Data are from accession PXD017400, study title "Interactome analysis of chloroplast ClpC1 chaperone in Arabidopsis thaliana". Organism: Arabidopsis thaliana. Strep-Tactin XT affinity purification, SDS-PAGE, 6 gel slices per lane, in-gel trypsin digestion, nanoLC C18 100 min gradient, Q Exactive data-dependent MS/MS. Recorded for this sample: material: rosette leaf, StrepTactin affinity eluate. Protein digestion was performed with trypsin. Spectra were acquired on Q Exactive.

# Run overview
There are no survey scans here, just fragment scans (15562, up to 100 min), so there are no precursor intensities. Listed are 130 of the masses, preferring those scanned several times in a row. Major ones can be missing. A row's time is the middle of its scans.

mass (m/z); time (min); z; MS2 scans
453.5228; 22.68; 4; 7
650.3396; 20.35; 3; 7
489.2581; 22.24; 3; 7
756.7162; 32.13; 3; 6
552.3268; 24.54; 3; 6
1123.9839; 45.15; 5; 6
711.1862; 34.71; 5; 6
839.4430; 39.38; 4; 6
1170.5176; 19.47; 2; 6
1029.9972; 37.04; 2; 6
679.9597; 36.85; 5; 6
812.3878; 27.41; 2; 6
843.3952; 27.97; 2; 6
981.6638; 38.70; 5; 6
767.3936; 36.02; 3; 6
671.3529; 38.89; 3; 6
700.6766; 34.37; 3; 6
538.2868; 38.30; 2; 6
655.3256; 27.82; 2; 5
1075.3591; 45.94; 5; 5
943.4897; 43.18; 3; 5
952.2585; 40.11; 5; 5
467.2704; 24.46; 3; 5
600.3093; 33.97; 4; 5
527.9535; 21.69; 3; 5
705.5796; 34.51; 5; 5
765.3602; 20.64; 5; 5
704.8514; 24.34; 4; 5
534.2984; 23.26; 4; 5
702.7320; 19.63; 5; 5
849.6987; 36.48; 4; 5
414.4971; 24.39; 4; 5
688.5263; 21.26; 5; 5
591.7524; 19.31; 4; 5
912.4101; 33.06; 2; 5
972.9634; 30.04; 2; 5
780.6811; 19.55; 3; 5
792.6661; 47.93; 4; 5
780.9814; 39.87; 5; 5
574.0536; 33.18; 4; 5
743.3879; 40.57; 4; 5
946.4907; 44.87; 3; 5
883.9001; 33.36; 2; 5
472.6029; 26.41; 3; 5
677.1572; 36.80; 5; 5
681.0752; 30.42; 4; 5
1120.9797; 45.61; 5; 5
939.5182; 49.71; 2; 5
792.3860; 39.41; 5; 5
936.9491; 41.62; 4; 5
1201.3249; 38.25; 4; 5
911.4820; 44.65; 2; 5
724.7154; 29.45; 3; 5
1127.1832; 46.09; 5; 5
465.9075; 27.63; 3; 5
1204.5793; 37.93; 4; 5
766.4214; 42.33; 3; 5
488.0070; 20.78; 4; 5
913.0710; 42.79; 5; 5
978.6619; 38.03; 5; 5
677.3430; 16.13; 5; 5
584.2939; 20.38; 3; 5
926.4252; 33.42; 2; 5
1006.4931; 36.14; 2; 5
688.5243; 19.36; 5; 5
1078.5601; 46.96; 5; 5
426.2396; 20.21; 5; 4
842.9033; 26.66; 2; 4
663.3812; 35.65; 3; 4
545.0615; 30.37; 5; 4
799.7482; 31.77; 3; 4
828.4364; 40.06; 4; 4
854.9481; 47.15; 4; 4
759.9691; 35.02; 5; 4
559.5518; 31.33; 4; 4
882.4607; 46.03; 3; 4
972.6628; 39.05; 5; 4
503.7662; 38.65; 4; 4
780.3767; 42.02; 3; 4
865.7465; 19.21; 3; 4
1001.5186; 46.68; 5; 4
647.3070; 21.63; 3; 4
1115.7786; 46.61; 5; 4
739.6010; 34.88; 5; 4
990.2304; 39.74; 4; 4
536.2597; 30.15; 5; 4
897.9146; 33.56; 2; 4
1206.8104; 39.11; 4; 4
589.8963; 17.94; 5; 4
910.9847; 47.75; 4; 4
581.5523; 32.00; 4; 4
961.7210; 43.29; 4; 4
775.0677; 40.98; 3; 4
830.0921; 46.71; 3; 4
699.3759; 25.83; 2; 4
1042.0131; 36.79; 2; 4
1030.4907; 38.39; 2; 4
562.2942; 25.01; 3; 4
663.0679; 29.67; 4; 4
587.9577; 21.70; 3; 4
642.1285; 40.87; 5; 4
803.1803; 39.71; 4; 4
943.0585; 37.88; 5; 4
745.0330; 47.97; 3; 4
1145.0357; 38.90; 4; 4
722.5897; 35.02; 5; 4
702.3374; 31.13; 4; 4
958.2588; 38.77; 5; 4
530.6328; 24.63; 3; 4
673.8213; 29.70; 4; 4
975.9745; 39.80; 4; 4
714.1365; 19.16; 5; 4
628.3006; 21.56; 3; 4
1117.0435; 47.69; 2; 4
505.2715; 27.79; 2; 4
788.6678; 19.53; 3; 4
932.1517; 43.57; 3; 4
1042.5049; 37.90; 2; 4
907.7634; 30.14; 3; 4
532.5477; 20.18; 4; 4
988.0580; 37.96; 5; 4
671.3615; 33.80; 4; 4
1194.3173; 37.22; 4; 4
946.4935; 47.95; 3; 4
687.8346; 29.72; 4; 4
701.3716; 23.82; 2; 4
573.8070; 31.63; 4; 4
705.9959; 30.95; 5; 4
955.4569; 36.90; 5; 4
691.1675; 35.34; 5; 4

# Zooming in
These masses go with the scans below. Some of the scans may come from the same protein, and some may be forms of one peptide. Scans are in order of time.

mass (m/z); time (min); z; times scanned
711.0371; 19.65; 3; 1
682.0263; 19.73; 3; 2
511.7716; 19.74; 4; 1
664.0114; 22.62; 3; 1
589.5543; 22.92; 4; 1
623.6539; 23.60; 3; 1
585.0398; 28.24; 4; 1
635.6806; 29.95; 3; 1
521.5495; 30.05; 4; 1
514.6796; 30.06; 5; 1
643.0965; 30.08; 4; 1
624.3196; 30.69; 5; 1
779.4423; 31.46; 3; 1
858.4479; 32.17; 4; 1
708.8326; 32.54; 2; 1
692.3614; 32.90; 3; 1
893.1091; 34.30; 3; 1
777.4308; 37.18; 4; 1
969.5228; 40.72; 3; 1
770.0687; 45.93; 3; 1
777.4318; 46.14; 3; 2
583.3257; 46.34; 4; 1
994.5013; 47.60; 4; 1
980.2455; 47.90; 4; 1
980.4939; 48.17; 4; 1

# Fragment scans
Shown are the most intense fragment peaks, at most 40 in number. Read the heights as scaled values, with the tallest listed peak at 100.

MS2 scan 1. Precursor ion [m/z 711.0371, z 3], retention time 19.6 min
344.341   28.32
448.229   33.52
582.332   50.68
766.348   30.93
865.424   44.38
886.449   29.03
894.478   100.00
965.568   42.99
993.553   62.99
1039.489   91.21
Identified fragments:
ion	m/z
b9	894.478
y10	1039.489
b10	993.553
b5	582.332
b17^2+	865.424
Best match: RQPSLPSAGVVAGENEHKPAS, highly likely
Source protein: YTH domain-containing family protein (At3g13060, A0A384LL64)

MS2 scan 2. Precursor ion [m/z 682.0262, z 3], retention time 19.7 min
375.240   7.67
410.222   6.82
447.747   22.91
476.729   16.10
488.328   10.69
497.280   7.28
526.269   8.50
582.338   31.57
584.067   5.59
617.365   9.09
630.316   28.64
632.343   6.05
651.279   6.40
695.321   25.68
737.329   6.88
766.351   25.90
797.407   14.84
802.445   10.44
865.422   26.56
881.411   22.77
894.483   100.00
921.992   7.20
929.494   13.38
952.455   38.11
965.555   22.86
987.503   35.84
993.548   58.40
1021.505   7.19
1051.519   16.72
Relative to scan 1, the neutral mass is about 87.03 Da lighter. Recurring here: scan 1's b5, b9, b10 and b17^2+. Moved by the same mass: scan 1's y10 to 952.455 (y9 here).
Identified fragments:
ion	m/z
b9	894.483
b10	993.548
y9	952.455
b5	582.338
b17^2+	865.422
b9^2+	447.747
a10	965.555
y8	881.411
y10	1051.519
y9^2+	476.729
b18^2+	929.494
y10^2+	526.269
b10^2+	497.280
b8-H2O^2+	410.222
Best match: RQPSLPSAGVVAGENEHKPA, highly likely
Source protein: YTH domain-containing family protein (At3g13060, A0A384LL64)

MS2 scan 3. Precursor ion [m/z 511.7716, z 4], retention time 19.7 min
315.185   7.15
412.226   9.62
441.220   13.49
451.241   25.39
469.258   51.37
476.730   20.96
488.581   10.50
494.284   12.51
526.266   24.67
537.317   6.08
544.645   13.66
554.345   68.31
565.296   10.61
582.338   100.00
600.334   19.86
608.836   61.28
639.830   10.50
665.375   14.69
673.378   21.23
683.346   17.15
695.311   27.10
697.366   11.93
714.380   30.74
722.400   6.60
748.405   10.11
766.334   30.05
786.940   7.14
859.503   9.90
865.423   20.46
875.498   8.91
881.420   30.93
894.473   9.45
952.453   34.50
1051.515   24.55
The same neutral mass as scan 2, in a different charge state and at about the same time. The peaks in common include scan 2's b5, b9, b17^2+, y8, y9, y9^2+, y10 and y10^2+.
Identified fragments:
ion	m/z
b5	582.338
a5	554.345
b4	469.258
y9	952.453
y8	881.420
b4-H2O	451.241
y10^2+	526.266
y10	1051.515
y9^2+	476.730
b17^2+	865.423
y14^2+	683.346
y13^2+	639.830
b7-H2O	748.405
b9	894.473
Best match: RQPSLPSAGVVAGENEHKPA, highly likely
Source protein: YTH domain-containing family protein (At3g13060, A0A384LL64)

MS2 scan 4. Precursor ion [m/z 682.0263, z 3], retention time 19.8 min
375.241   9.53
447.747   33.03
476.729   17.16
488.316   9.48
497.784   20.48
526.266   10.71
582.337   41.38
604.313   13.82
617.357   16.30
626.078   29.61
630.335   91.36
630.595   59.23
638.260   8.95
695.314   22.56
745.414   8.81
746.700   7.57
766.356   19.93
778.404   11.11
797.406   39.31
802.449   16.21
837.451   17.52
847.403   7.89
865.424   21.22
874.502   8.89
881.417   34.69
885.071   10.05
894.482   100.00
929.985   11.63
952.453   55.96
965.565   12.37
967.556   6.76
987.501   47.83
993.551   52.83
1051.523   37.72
Same neutral mass as scan 3, at another charge and at about the same time. Recurring here: scan 3's b5, b9, y8, y9, y9^2+, y10 and y10^2+.
Identified fragments:
ion	m/z
b9	894.482
y9	952.453
b10	993.551
b5	582.337
y10	1051.523
y8	881.417
b9^2+	447.747
b8	837.451
y9^2+	476.729
y12^2+	604.313
y10^2+	526.266
Best match: RQPSLPSAGVVAGENEHKPA, highly likely
Source protein: YTH domain-containing family protein (At3g13060, A0A384LL64)

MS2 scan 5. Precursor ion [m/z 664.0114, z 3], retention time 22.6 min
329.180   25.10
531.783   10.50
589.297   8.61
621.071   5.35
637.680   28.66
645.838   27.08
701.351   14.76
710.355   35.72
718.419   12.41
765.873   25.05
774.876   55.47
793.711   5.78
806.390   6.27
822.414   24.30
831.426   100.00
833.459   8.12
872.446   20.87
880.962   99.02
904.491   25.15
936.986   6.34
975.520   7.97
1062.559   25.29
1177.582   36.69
Identified fragments:
ion	m/z
y15^2+	831.426
y16^2+	880.962
y14^2+	774.876
y11	1177.582
y13^2+	710.355
y12^2+	645.838
y10	1062.559
y8	904.491
b3	329.180
y14-H2O^2+	765.873
y15-H2O^2+	822.414
y16-NH3^2+	872.446
y13-H2O^2+	701.351
y6	718.419
y10^2+	531.783
y11^2+	589.297
y7	833.459
y9	975.520
Best match: TQVLEELDSAADSKKNNK, almost certain
Source protein: YTH domain-containing family protein (At3g13060, A0A384LL64)

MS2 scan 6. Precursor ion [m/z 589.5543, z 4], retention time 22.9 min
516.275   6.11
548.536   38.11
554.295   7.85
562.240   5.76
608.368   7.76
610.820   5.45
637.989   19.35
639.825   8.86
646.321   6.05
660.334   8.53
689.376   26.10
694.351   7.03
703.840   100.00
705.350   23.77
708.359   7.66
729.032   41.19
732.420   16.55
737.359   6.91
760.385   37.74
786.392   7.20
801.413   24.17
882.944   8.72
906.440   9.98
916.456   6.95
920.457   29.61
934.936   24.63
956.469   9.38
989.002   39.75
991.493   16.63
Identified fragments:
ion	m/z
y19^3+	729.032
y17^2+	989.002
y16^2+	920.457
b17^2+	934.936
b12^2+	705.350
b18^2+	991.493
y13^2+	732.420
y11^2+	608.368
b19^3+	694.351
b5	516.275
Best match: AVAHHTDC(+57.02)TFIRVSGSELVQK, highly likely
Source protein: 26S proteasome regulatory subunit 8 homolog A (RPT6A, Q9C5U3) (or a close relative)

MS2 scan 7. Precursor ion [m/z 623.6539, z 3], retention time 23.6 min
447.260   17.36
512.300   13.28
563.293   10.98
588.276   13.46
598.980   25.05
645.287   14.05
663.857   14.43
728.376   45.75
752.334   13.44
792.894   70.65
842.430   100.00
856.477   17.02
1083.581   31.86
Identified fragments:
ion	m/z
y15^2+	842.430
y14^2+	792.894
y6	728.376
y10	1083.581
y12^2+	663.857
Best match: GQVEEDKGGIKTDAFFK, highly likely
Source protein: Monodehydroascorbate reductase 1, peroxisomal (MDAR1, Q9LFA3)

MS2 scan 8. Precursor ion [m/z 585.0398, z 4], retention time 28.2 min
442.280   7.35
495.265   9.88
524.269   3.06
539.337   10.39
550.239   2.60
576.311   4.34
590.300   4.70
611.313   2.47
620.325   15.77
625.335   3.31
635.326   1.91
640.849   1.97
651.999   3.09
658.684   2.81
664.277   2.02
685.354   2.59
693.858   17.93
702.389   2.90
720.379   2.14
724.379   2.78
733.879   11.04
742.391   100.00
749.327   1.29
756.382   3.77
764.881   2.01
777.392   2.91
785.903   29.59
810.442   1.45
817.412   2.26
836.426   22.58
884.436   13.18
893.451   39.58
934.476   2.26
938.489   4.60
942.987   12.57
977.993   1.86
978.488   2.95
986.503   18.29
Identified fragments:
ion	m/z
y13^2+	742.391
y16^2+	893.451
y14^2+	785.903
y15^2+	836.426
y18^2+	986.503
y12^2+	693.858
y11^2+	620.325
y16-H2O^2+	884.436
y17^2+	942.987
y13-NH3^2+	733.879
y13^3+	495.265
y5	625.335
y14^3+	524.269
y18-NH3^2+ M+1	978.488
y14-NH3^2+	777.392
y12-NH3^2+	685.354
y11-H2O^2+	611.313
y17-NH3^2+	934.476
y18-NH3^2+	977.993
y7	810.442
b7-H2O	749.327
Best match: MSFSVNTSPFSGREGKYVTSR, almost certain
Source protein: Putative elongation factor TypA-like SVR3, chloroplastic (SVR3, F4K410)

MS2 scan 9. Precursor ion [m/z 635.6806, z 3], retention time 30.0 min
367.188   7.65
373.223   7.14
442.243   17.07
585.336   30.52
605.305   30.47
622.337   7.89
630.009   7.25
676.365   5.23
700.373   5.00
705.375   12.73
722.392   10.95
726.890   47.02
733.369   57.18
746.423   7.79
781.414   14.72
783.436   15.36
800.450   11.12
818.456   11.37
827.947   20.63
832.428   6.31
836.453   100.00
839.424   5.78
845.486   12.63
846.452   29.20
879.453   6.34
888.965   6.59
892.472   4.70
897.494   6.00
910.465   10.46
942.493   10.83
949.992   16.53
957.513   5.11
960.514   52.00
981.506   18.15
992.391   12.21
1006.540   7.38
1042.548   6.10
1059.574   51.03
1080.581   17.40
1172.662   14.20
Identified fragments:
ion	m/z
b14^2+	836.453
b6	733.369
y8	960.514
y9	1059.574
b5	605.305
b7	846.452
b14-NH3^2+	827.947
b4	442.243
y10	1172.662
a6	705.375
y7	845.486
a7	818.456
b12^2+	722.392
y8-H2O	942.493
y6	746.423
b6^2+	367.188
parent-NH3^3+	630.009
b9-H2O	1042.548
Best match: RGDLYQLVDVQRLDSK, almost certain
Source protein: Omega-amidase, chloroplastic (NLP3, Q8RUF8)

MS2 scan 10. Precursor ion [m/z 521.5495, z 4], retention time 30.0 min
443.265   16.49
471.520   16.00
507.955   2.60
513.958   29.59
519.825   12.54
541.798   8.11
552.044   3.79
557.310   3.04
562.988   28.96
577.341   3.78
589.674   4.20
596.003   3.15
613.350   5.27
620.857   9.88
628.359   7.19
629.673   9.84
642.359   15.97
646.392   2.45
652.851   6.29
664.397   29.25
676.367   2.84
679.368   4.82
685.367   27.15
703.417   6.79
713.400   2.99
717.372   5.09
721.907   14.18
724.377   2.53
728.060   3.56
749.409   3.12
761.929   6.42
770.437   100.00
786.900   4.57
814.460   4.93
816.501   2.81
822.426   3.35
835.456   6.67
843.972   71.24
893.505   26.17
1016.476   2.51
Identified fragments:
ion	m/z
y13^2+	770.437
y14^2+	843.972
y13^3+	513.958
y11^2+	664.397
y14^3+	562.988
y15^2+	893.505
y11^3+	443.265
y16^4+	471.520
y12^2+	721.907
y16^3+	628.359
y6	703.417
y14-NH3^2+	835.456
y13-NH3^2+	761.929
y15^3+	596.003
y12-NH3^2+	713.400
y7	816.501
PDNRLQ internal	724.377
y5	646.392
Best match: ISPVFPDNRLQIGKELTR, almost certain
Source protein: Cell division protein FtsZ homolog 2-2, chloroplastic (FTSZ2-2, Q9LXJ0)

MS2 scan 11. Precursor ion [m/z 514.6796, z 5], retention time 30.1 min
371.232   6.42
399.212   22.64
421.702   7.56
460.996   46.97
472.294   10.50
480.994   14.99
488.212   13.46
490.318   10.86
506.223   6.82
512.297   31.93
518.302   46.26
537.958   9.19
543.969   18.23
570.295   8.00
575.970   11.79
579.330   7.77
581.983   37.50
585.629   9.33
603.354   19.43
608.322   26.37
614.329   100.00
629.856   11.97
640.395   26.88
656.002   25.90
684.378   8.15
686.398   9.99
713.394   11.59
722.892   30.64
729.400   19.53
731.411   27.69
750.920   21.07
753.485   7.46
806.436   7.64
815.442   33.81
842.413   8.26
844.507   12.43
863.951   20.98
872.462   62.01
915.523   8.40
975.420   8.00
Identified fragments:
ion	m/z
y15^3+	614.329
y14^2+	872.462
b4	518.302
y14^3+	581.983
y13^2+	815.442
y4	512.297
y5	640.395
y3	399.212
y12^2+	750.920
y14-NH3^2+	863.951
b6	729.400
y13^3+	543.969
y11^2+	686.398
y13-H2O^2+	806.436
y6	753.485
b3	371.232
Best match: KIEFPNPNEESRFDILKIHSR, almost certain
Source protein: 26S proteasome regulatory subunit 8 homolog A (RPT6A, Q9C5U3) (or a close relative)

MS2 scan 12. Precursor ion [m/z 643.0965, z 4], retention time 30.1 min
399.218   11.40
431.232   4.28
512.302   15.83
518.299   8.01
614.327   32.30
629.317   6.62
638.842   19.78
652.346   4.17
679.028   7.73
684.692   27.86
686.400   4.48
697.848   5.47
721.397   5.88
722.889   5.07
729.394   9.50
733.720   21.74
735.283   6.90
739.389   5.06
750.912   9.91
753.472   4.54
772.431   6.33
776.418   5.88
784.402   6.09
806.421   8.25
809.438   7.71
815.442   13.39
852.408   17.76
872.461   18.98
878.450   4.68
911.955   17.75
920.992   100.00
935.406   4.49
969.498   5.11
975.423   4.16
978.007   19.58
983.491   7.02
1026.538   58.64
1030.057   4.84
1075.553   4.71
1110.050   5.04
The same neutral mass as scan 11, in a different charge state and at about the same time. Shared peaks include that scan's y3, y4, y6, y11^2+, y12^2+, y13^2+, y14^2+ and y15^3+.
Identified fragments:
ion	m/z
y15^2+	920.992
y17^2+	1026.538
y15^3+	614.327
y17^3+	684.692
y18^3+	733.720
parent-NH3^4+	638.842
y16^2+	978.007
y14^2+	872.461
b14^2+	852.408
y4	512.302
y13^2+	815.442
y3	399.218
y12^2+	750.912
b6	729.394
y13-H2O^2+	806.421
b4	518.299
y16-NH3^2+	969.498
y6	753.472
y11^2+	686.400
y16^3+	652.346
Best match: KIEFPNPNEESRFDILKIHSR, almost certain
Source protein: 26S proteasome regulatory subunit 8 homolog A (RPT6A, Q9C5U3) (or a close relative)

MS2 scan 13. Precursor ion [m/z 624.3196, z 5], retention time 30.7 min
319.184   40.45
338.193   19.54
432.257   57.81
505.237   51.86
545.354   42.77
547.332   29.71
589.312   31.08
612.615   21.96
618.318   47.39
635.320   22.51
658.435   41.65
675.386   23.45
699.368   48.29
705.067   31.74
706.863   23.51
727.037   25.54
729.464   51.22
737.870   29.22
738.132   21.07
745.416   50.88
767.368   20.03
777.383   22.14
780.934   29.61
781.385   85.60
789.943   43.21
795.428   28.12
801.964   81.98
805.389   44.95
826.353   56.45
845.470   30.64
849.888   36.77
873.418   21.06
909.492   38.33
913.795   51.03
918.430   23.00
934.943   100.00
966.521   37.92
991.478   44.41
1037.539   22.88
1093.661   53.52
Identified fragments:
ion	m/z
b17^2+	934.943
y7	781.385
y5	505.237
y24^3+	913.795
y6	618.318
b18^2+	991.478
y8	909.492
y9	1037.539
Best match: AVAHHTDC(+57.02)TFIRVSGSELVQKYIGEGSR, highly likely
Source protein: 26S proteasome regulatory subunit 8 homolog A (RPT6A, Q9C5U3) (or a close relative)

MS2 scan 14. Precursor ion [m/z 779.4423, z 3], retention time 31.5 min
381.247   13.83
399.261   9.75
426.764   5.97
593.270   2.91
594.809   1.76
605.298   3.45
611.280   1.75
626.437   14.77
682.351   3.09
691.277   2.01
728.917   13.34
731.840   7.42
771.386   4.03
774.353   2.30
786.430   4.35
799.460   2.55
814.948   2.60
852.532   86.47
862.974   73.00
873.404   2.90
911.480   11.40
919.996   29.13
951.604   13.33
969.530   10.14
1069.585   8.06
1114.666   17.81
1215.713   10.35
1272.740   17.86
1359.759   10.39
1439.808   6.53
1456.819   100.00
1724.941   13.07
Identified fragments:
ion	m/z
y13	1456.819
y7	852.532
y16^2+	862.974
y17^2+	919.996
y11	1272.740
y9	1114.666
y5	626.437
b4-H2O	381.247
y13^2+	728.917
y8	951.604
y16	1724.941
y17-NH3^2+	911.480
y12	1359.759
y10	1215.713
y18^2+	969.530
b4	399.261
y20^2+	1069.585
y13-NH3	1439.808
PSGTYV internal	605.298
Best match: VVTVVNPGNPSGTYVPEPLLKR, almost certain
Source protein: Aromatic aminotransferase ISS1 (ISS1, Q9C969)

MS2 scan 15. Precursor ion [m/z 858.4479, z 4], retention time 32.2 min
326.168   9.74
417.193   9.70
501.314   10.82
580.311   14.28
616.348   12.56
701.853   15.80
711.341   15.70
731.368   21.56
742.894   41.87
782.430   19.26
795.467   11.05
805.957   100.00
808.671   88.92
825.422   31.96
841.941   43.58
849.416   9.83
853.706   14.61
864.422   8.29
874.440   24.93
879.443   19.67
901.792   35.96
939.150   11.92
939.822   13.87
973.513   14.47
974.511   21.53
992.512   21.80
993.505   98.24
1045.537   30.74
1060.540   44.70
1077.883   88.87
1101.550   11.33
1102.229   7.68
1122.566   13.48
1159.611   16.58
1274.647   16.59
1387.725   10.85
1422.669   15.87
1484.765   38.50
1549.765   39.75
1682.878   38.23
Identified fragments:
ion	m/z
y27^3+	993.505
y30^4+	808.671
y30^3+	1077.883
y10	1060.540
y16^2+	841.941
y14^2+	742.894
y14	1484.765
y16	1682.878
y23^3+	825.422
y29^3+	1045.537
y7	731.368
y12	1274.647
y11	1159.611
y9	973.513
y11^2+	580.311
b6	616.348
b26^3+	939.150
y31^3+	1101.550
y13	1387.725
y5	501.314
Best match: KAPGVYIIDDRASNTFPTPLDVSNKDDVAVGR, almost certain
Source protein: aspartate-semialdehyde dehydrogenase (Q9LQU9)

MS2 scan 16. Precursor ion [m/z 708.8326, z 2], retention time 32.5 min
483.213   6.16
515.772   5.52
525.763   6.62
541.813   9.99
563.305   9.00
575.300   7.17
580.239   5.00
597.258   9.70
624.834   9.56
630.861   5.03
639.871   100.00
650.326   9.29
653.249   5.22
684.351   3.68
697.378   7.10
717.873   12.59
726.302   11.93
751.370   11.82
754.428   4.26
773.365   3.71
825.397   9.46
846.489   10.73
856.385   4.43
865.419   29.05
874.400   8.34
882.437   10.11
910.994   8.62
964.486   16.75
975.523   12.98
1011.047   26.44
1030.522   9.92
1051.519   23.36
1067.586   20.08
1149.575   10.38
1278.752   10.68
Identified fragments:
ion	m/z
y8	865.419
y10	1051.519
y9	964.486
y7	751.370
y6	650.326
Best match: MSFSVNTSPFSGR, almost certain
Source protein: Putative elongation factor TypA-like SVR3, chloroplastic (SVR3, F4K410)

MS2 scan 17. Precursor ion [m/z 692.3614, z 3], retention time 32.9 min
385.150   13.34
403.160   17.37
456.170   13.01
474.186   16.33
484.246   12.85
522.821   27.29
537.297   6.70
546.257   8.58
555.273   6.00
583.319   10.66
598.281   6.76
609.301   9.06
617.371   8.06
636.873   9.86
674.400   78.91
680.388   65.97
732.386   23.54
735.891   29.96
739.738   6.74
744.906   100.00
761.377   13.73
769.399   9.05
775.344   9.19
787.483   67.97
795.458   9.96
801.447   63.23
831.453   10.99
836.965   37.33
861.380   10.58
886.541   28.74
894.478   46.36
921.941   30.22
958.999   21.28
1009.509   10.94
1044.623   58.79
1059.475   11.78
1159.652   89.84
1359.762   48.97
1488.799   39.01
Identified fragments:
ion	m/z
y14^2+	744.906
y11	1159.652
y6	674.400
y7	787.483
y13^2+	680.388
y15^2+	801.447
y10	1044.623
y13	1359.762
y17^2+	894.478
y14	1488.799
y16^2+	836.965
y14-H2O^2+	735.891
y8	886.541
y10^2+	522.821
y18^2+	958.999
b5	474.186
b5-H2O	456.170
y12^2+	636.873
y5	617.371
Best match: SAEDAIESLN(+0.98)GTVIGKNTVR, almost certain
Source protein: Polyadenylate-binding protein RBP47B (RBP47B, Q0WW84)

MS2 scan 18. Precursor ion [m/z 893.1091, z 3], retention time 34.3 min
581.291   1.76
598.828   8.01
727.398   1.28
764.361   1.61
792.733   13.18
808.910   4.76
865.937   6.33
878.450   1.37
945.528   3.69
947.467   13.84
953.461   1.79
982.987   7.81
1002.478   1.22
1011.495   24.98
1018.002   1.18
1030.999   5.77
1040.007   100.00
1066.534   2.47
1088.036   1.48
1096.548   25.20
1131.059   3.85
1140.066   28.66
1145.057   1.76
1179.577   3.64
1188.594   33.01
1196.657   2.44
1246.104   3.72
Identified fragments:
ion	m/z
y19^2+	1040.007
y22^2+	1188.594
y21^2+	1140.066
y20^2+	1096.548
y18^2+	1011.495
y16^2+	947.467
y22^3+	792.733
y10^2+	598.828
y17^2+	982.987
y15^2+	865.937
y19-H2O^2+	1030.999
y14^2+	808.910
y21-H2O^2+	1131.059
y23^2+	1246.104
y22-H2O^2+	1179.577
y9-NH3	1066.534
y10	1196.657
y8-NH3	953.461
b6-H2O	581.291
y20-NH3^2+	1088.036
y6	727.398
Best match: VSDPSLGGAYNGTFDILNEQNRGPR, almost certain
Source protein: YTH domain-containing family protein (At3g13060, A0A384LL64)

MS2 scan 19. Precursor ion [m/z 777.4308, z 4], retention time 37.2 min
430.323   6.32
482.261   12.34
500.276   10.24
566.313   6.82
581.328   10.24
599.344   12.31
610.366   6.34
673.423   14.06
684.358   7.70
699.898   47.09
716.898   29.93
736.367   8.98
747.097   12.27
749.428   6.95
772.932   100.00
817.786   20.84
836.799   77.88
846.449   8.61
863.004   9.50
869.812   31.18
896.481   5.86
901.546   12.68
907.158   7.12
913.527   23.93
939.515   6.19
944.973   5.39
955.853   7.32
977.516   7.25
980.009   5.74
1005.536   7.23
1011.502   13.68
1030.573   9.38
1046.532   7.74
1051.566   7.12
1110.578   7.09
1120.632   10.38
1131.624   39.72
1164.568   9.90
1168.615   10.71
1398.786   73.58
Identified fragments:
ion	m/z
parent-H2O^4+	772.932
y24^3+	836.799
y13	1398.786
y13^2+	699.898
y10	1131.624
y25^3+	869.812
y27^4+	716.898
y17^2+	913.527
y23^3+	817.786
y6	673.423
y8	901.546
b4-H2O	482.261
b5	599.344
y21^3+	747.097
b4	500.276
b5-H2O	581.328
b11-H2O	1164.568
y16^2+	863.004
y9	1030.573
b16-NH3^2+	846.449
y14^2+	749.428
y10^2+	566.313
b19-NH3^2+	980.009
Best match: EIKEVGPDGQEVTKVVPAVTEEVKDALVK, highly likely
Source protein: Eukaryotic translation initiation factor 2 subunit alpha homolog (At2g40290, Q9SIZ2)

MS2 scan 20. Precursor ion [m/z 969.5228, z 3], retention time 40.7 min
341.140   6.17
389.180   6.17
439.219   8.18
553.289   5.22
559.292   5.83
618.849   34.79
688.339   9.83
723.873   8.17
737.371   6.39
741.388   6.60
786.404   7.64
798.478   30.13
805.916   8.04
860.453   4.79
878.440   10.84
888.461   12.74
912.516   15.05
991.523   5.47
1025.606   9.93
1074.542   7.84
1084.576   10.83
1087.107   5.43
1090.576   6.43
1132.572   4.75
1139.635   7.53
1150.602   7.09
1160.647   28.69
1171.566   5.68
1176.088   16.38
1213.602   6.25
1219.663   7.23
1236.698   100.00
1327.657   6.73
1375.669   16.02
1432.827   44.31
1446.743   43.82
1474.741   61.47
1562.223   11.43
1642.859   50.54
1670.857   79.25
Identified fragments:
ion	m/z
y11	1236.698
b15	1670.857
b13	1474.741
a15	1642.859
y13	1432.827
a13	1446.743
y11^2+	618.849
y7	798.478
y20^2+	1160.647
b12	1375.669
y8	912.516
y9	1025.606
b12^2+	688.339
b14^2+	786.404
y10	1139.635
y11-NH3	1219.663
y19^2+	1087.107
b10	1132.572
Best match: FGGPEVFELRENVPVPNLNPNEVLVK, highly likely
Source protein: Zinc-binding dehydrogenase, putative (Q8LBA4)

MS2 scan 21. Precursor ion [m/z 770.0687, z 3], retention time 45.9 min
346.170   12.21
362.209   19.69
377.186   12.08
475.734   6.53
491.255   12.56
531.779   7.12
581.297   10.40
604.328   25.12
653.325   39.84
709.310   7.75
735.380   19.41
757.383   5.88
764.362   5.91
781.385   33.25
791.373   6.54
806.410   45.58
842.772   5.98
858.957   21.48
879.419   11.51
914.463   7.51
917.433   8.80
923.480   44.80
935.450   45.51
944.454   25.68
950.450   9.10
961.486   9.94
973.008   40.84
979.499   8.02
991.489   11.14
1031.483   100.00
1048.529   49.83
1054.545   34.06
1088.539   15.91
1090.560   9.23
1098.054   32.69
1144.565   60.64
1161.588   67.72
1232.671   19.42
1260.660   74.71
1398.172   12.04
Identified fragments:
ion	m/z
b12	1260.660
b11	1161.588
b11-NH3	1144.565
y10	1048.529
y8	806.410
y9	935.450
y18^2+	923.480
y19^2+	973.008
y20^2+	1054.545
y21^2+	1098.054
y6	604.328
y17^2+	858.957
y4	362.209
a12	1232.671
y7	735.380
y5	491.255
b3-H2O	346.170
b9	991.489
b11^2+	581.297
b10	1090.560
y9-H2O	917.433
y18-H2O^2+	914.463
Best match: LSYVEGARDVAVLEAMLESGAK, almost certain
Source protein: NAD(P)-binding Rossmann-fold superfamily protein (At3g20790, A0A384L043)

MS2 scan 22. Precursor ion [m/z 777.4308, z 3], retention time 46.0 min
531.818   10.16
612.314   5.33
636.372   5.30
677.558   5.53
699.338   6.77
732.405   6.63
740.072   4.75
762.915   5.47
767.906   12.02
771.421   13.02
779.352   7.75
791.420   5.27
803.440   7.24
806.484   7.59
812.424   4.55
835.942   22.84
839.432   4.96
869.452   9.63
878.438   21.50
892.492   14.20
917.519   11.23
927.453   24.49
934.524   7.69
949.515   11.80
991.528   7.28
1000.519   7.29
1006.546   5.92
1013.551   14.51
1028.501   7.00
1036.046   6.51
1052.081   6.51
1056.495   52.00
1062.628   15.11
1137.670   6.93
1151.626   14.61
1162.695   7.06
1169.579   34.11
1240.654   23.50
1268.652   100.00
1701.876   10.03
Identified fragments:
ion	m/z
b12	1268.652
b10	1056.495
b11	1169.579
b9	927.453
a12	1240.654
y10	1062.628
parent-H2O^3+	771.421
y9-NH3	917.519
y10^2+	531.818
y9	934.524
y8	806.484
b19^2+	1000.519
b19-H2O^2+	991.528
a10	1028.501
b7	699.338
b20^2+	1036.046
y20^2+	1052.081
b14^2+	762.915
b6	612.314
y6	636.372
b15^2+	791.420
b16-NH3^2+	839.432
b8	812.424
Best match: ARPSAESLDELVKQGISFAAKI, almost certain
Source protein: Monodehydroascorbate reductase 1, peroxisomal (MDAR1, Q9LFA3)

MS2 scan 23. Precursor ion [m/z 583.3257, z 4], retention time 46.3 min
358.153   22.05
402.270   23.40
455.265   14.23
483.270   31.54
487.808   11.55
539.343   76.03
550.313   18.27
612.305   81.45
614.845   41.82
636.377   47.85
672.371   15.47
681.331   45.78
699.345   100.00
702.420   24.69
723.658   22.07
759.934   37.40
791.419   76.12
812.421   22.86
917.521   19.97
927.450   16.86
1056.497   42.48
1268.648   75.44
Same neutral mass as scan 22, at another charge and at about the same time. Recurring here: scan 22's b6, b7, b8, b9, b10, b12, b15^2+ and y6.
Identified fragments:
ion	m/z
b7	699.345
b6	612.305
b15^2+	791.419
b12	1268.648
y6	636.377
b7-H2O	681.331
b10	1056.497
y14^2+	759.934
b5	483.270
y13^2+	702.420
y4	402.270
b8	812.421
y9-NH3	917.521
b9	927.450
Best match: ARPSAESLDELVKQGISFAAKI, highly likely
Source protein: Monodehydroascorbate reductase 1, peroxisomal (MDAR1, Q9LFA3)

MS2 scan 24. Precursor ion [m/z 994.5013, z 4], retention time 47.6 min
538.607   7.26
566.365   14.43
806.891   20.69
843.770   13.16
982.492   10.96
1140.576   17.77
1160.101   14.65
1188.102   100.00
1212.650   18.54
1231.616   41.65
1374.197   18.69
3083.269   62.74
Identified fragments:
ion	m/z
y20^2+	1188.102
y21^2+	1231.616
y24^2+	1374.197
b10	982.492
Best match: AVENGPDLSVFVGDLSPDVTDVLLHE(+57.02)TFSDRYPSVK, less likely; else AVENGPDLSVFVGDLSPDVTDVLLH(+57.02)ETFSDRYPSVK, less likely; else AVENGPDLSVFVGDLSPDVTDVLLHETFSD(+57.02)RYPSVK, less likely; else AVENGPDLSVFVGDLSPDVTD(+57.02)VLLHETFSDRYPSVK, less likely
The peaks do not settle the modification site.
Source protein: Polyadenylate-binding protein RBP47B (RBP47B, Q0WW84), if the peptide is right

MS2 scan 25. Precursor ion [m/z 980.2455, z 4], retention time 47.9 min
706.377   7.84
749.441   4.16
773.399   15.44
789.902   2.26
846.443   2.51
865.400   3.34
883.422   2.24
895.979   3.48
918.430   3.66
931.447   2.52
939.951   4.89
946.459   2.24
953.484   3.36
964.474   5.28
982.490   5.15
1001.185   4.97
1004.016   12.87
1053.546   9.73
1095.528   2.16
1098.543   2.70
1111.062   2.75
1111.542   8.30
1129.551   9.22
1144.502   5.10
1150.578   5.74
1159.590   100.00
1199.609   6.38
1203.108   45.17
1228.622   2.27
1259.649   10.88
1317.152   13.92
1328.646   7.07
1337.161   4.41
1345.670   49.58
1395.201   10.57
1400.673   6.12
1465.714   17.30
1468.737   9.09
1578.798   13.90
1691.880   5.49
Identified fragments:
ion	m/z
y20^2+	1159.590
y24^2+	1345.670
y21^2+	1203.108
y12	1465.714
y20^3+	773.399
y23^2+	1317.152
y13	1578.798
y17^2+	1004.016
y22^2+	1259.649
y25^2+	1395.201
y18^2+	1053.546
b11	1129.551
y26^2+	1468.737
b11-H2O	1111.542
y11	1328.646
y10	1199.609
b14	1400.673
y20-H2O^2+	1150.578
y14	1691.880
b10-H2O	964.474
b10	982.490
y24-NH3^2+	1337.161
y6	749.441
y15^2+	895.979
y16^2+	953.484
b9-H2O	865.400
y19^2+	1111.062
y14^2+	846.443
b12	1228.622
y13^2+	789.902
b9	883.422
Best match: AVENGPDLSVFVGDLSPDVTDVLLHETFSDRYPSVK, almost certain
Source protein: Polyadenylate-binding protein RBP47B (RBP47B, Q0WW84)

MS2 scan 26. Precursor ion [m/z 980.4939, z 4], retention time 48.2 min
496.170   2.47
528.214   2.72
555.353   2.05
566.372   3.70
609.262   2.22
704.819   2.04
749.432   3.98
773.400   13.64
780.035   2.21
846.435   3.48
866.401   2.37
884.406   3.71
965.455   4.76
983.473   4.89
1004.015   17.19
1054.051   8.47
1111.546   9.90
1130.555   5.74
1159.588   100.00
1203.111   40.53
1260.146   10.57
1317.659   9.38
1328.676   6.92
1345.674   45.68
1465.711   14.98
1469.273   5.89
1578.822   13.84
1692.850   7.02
Compared with scan 25, this peptide measures about 0.99 Da heavier. Shared peaks include that scan's y12, y13, y14^2+, y17^2+, y20^2+, y20^3+, y21^2+ and y24^2+. Moved by the same mass: scan 25's b9 to 884.406, b10 to 983.473, b11 to 1130.555.
Identified fragments:
ion	m/z
y20^2+	1159.588
y24^2+	1345.674
y21^2+	1203.111
y17^2+	1004.015
y12	1465.711
y13	1578.822
y20^3+	773.400
b11	1130.555
b10	983.473
b10-H2O	965.455
y6	749.432
b9	884.406
y14^2+	846.435
b9-H2O	866.401
Best match: AVEN(+0.98)GPDLSVFVGDLSPDVTDVLLHETFSDRYPSVK, more likely than not
Source protein: Polyadenylate-binding protein RBP47B (RBP47B, Q0WW84), if the peptide is right

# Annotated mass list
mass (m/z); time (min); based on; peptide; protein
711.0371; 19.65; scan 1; RQPSLPSAGVVAGENEHKPAS; YTH domain-containing family protein (A0A384LL64)
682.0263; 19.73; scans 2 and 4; RQPSLPSAGVVAGENEHKPA; YTH domain-containing family protein (A0A384LL64)
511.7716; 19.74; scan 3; RQPSLPSAGVVAGENEHKPA; YTH domain-containing family protein (A0A384LL64)
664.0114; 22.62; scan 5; TQVLEELDSAADSKKNNK; YTH domain-containing family protein (A0A384LL64)
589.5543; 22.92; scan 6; AVAHHTDC(+57.02)TFIRVSGSELVQK; RPT6A (or a close relative)
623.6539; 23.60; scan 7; GQVEEDKGGIKTDAFFK; MDAR1
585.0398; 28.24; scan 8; MSFSVNTSPFSGREGKYVTSR; SVR3
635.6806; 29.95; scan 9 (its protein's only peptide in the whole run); RGDLYQLVDVQRLDSK; NLP3 (rests on one peptide)
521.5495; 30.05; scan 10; ISPVFPDNRLQIGKELTR; FTSZ2-2
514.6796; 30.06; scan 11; KIEFPNPNEESRFDILKIHSR; RPT6A (or a close relative)
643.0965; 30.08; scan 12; KIEFPNPNEESRFDILKIHSR; RPT6A (or a close relative)
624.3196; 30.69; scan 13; AVAHHTDC(+57.02)TFIRVSGSELVQKYIGEGSR; RPT6A (or a close relative)
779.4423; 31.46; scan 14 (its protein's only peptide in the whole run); VVTVVNPGNPSGTYVPEPLLKR; ISS1 (rests on one peptide)
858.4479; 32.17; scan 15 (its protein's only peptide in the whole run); KAPGVYIIDDRASNTFPTPLDVSNKDDVAVGR; aspartate-semialdehyde dehydrogenase (Q9LQU9) (rests on one peptide)
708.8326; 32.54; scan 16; MSFSVNTSPFSGR; SVR3
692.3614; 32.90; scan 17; SAEDAIESLN(+0.98)GTVIGKNTVR; RBP47B
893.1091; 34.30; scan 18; VSDPSLGGAYNGTFDILNEQNRGPR; YTH domain-containing family protein (A0A384LL64)
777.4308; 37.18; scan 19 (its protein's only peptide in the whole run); EIKEVGPDGQEVTKVVPAVTEEVKDALVK; At2g40290 (rests on one peptide)
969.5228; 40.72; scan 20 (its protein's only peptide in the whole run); FGGPEVFELRENVPVPNLNPNEVLVK; Zinc-binding dehydrogenase, putative (Q8LBA4) (rests on one peptide)
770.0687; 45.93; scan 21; LSYVEGARDVAVLEAMLESGAK; NAD(P)-binding Rossmann-fold superfamily protein (A0A384L043)
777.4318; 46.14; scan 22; ARPSAESLDELVKQGISFAAKI; MDAR1
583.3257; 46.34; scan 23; ARPSAESLDELVKQGISFAAKI; MDAR1
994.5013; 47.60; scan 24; AVENGPDLSVFVGDLSPDVTDVLLHE(+57.02)TFSDRYPSVK (only a guess); RBP47B, if the peptide is right
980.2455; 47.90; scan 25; AVENGPDLSVFVGDLSPDVTDVLLHETFSDRYPSVK; RBP47B
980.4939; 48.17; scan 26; AVEN(+0.98)GPDLSVFVGDLSPDVTDVLLHETFSDRYPSVK (uncertain); RBP47B, if the peptide is right

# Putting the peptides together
- Scans 1, 2, 3, 4, 5 and 18: 4 peptides of YTH domain-containing family protein (At3g13060, A0A384LL64). These scans cover residues 330-354, 360-377 and 565-585 of its 634 residues.
- Scans 6, 11, 12 and 13: 3 peptides of 26S proteasome regulatory subunit 8 homolog A (RPT6A, Q9C5U3). These scans cover residues 214-241 and 327-347 of its 419 residues. Each could also come from a close relative.
- Scans 7, 22 and 23: 2 peptides of Monodehydroascorbate reductase 1, peroxisomal (MDAR1, Q9LFA3). These scans cover residues 270-286 and 413-434 of its 434 residues.
- Scans 8 and 16: 2 peptides of Putative elongation factor TypA-like SVR3, chloroplastic (SVR3, F4K410). These scans cover residues 386-406 of its 675 residues.
- Scans 17 and 25: 2 peptides of Polyadenylate-binding protein RBP47B (RBP47B, Q0WW84). These scans cover residues 195-230 and 368-387 of its 435 residues. Scans 24 and 26 may belong here too.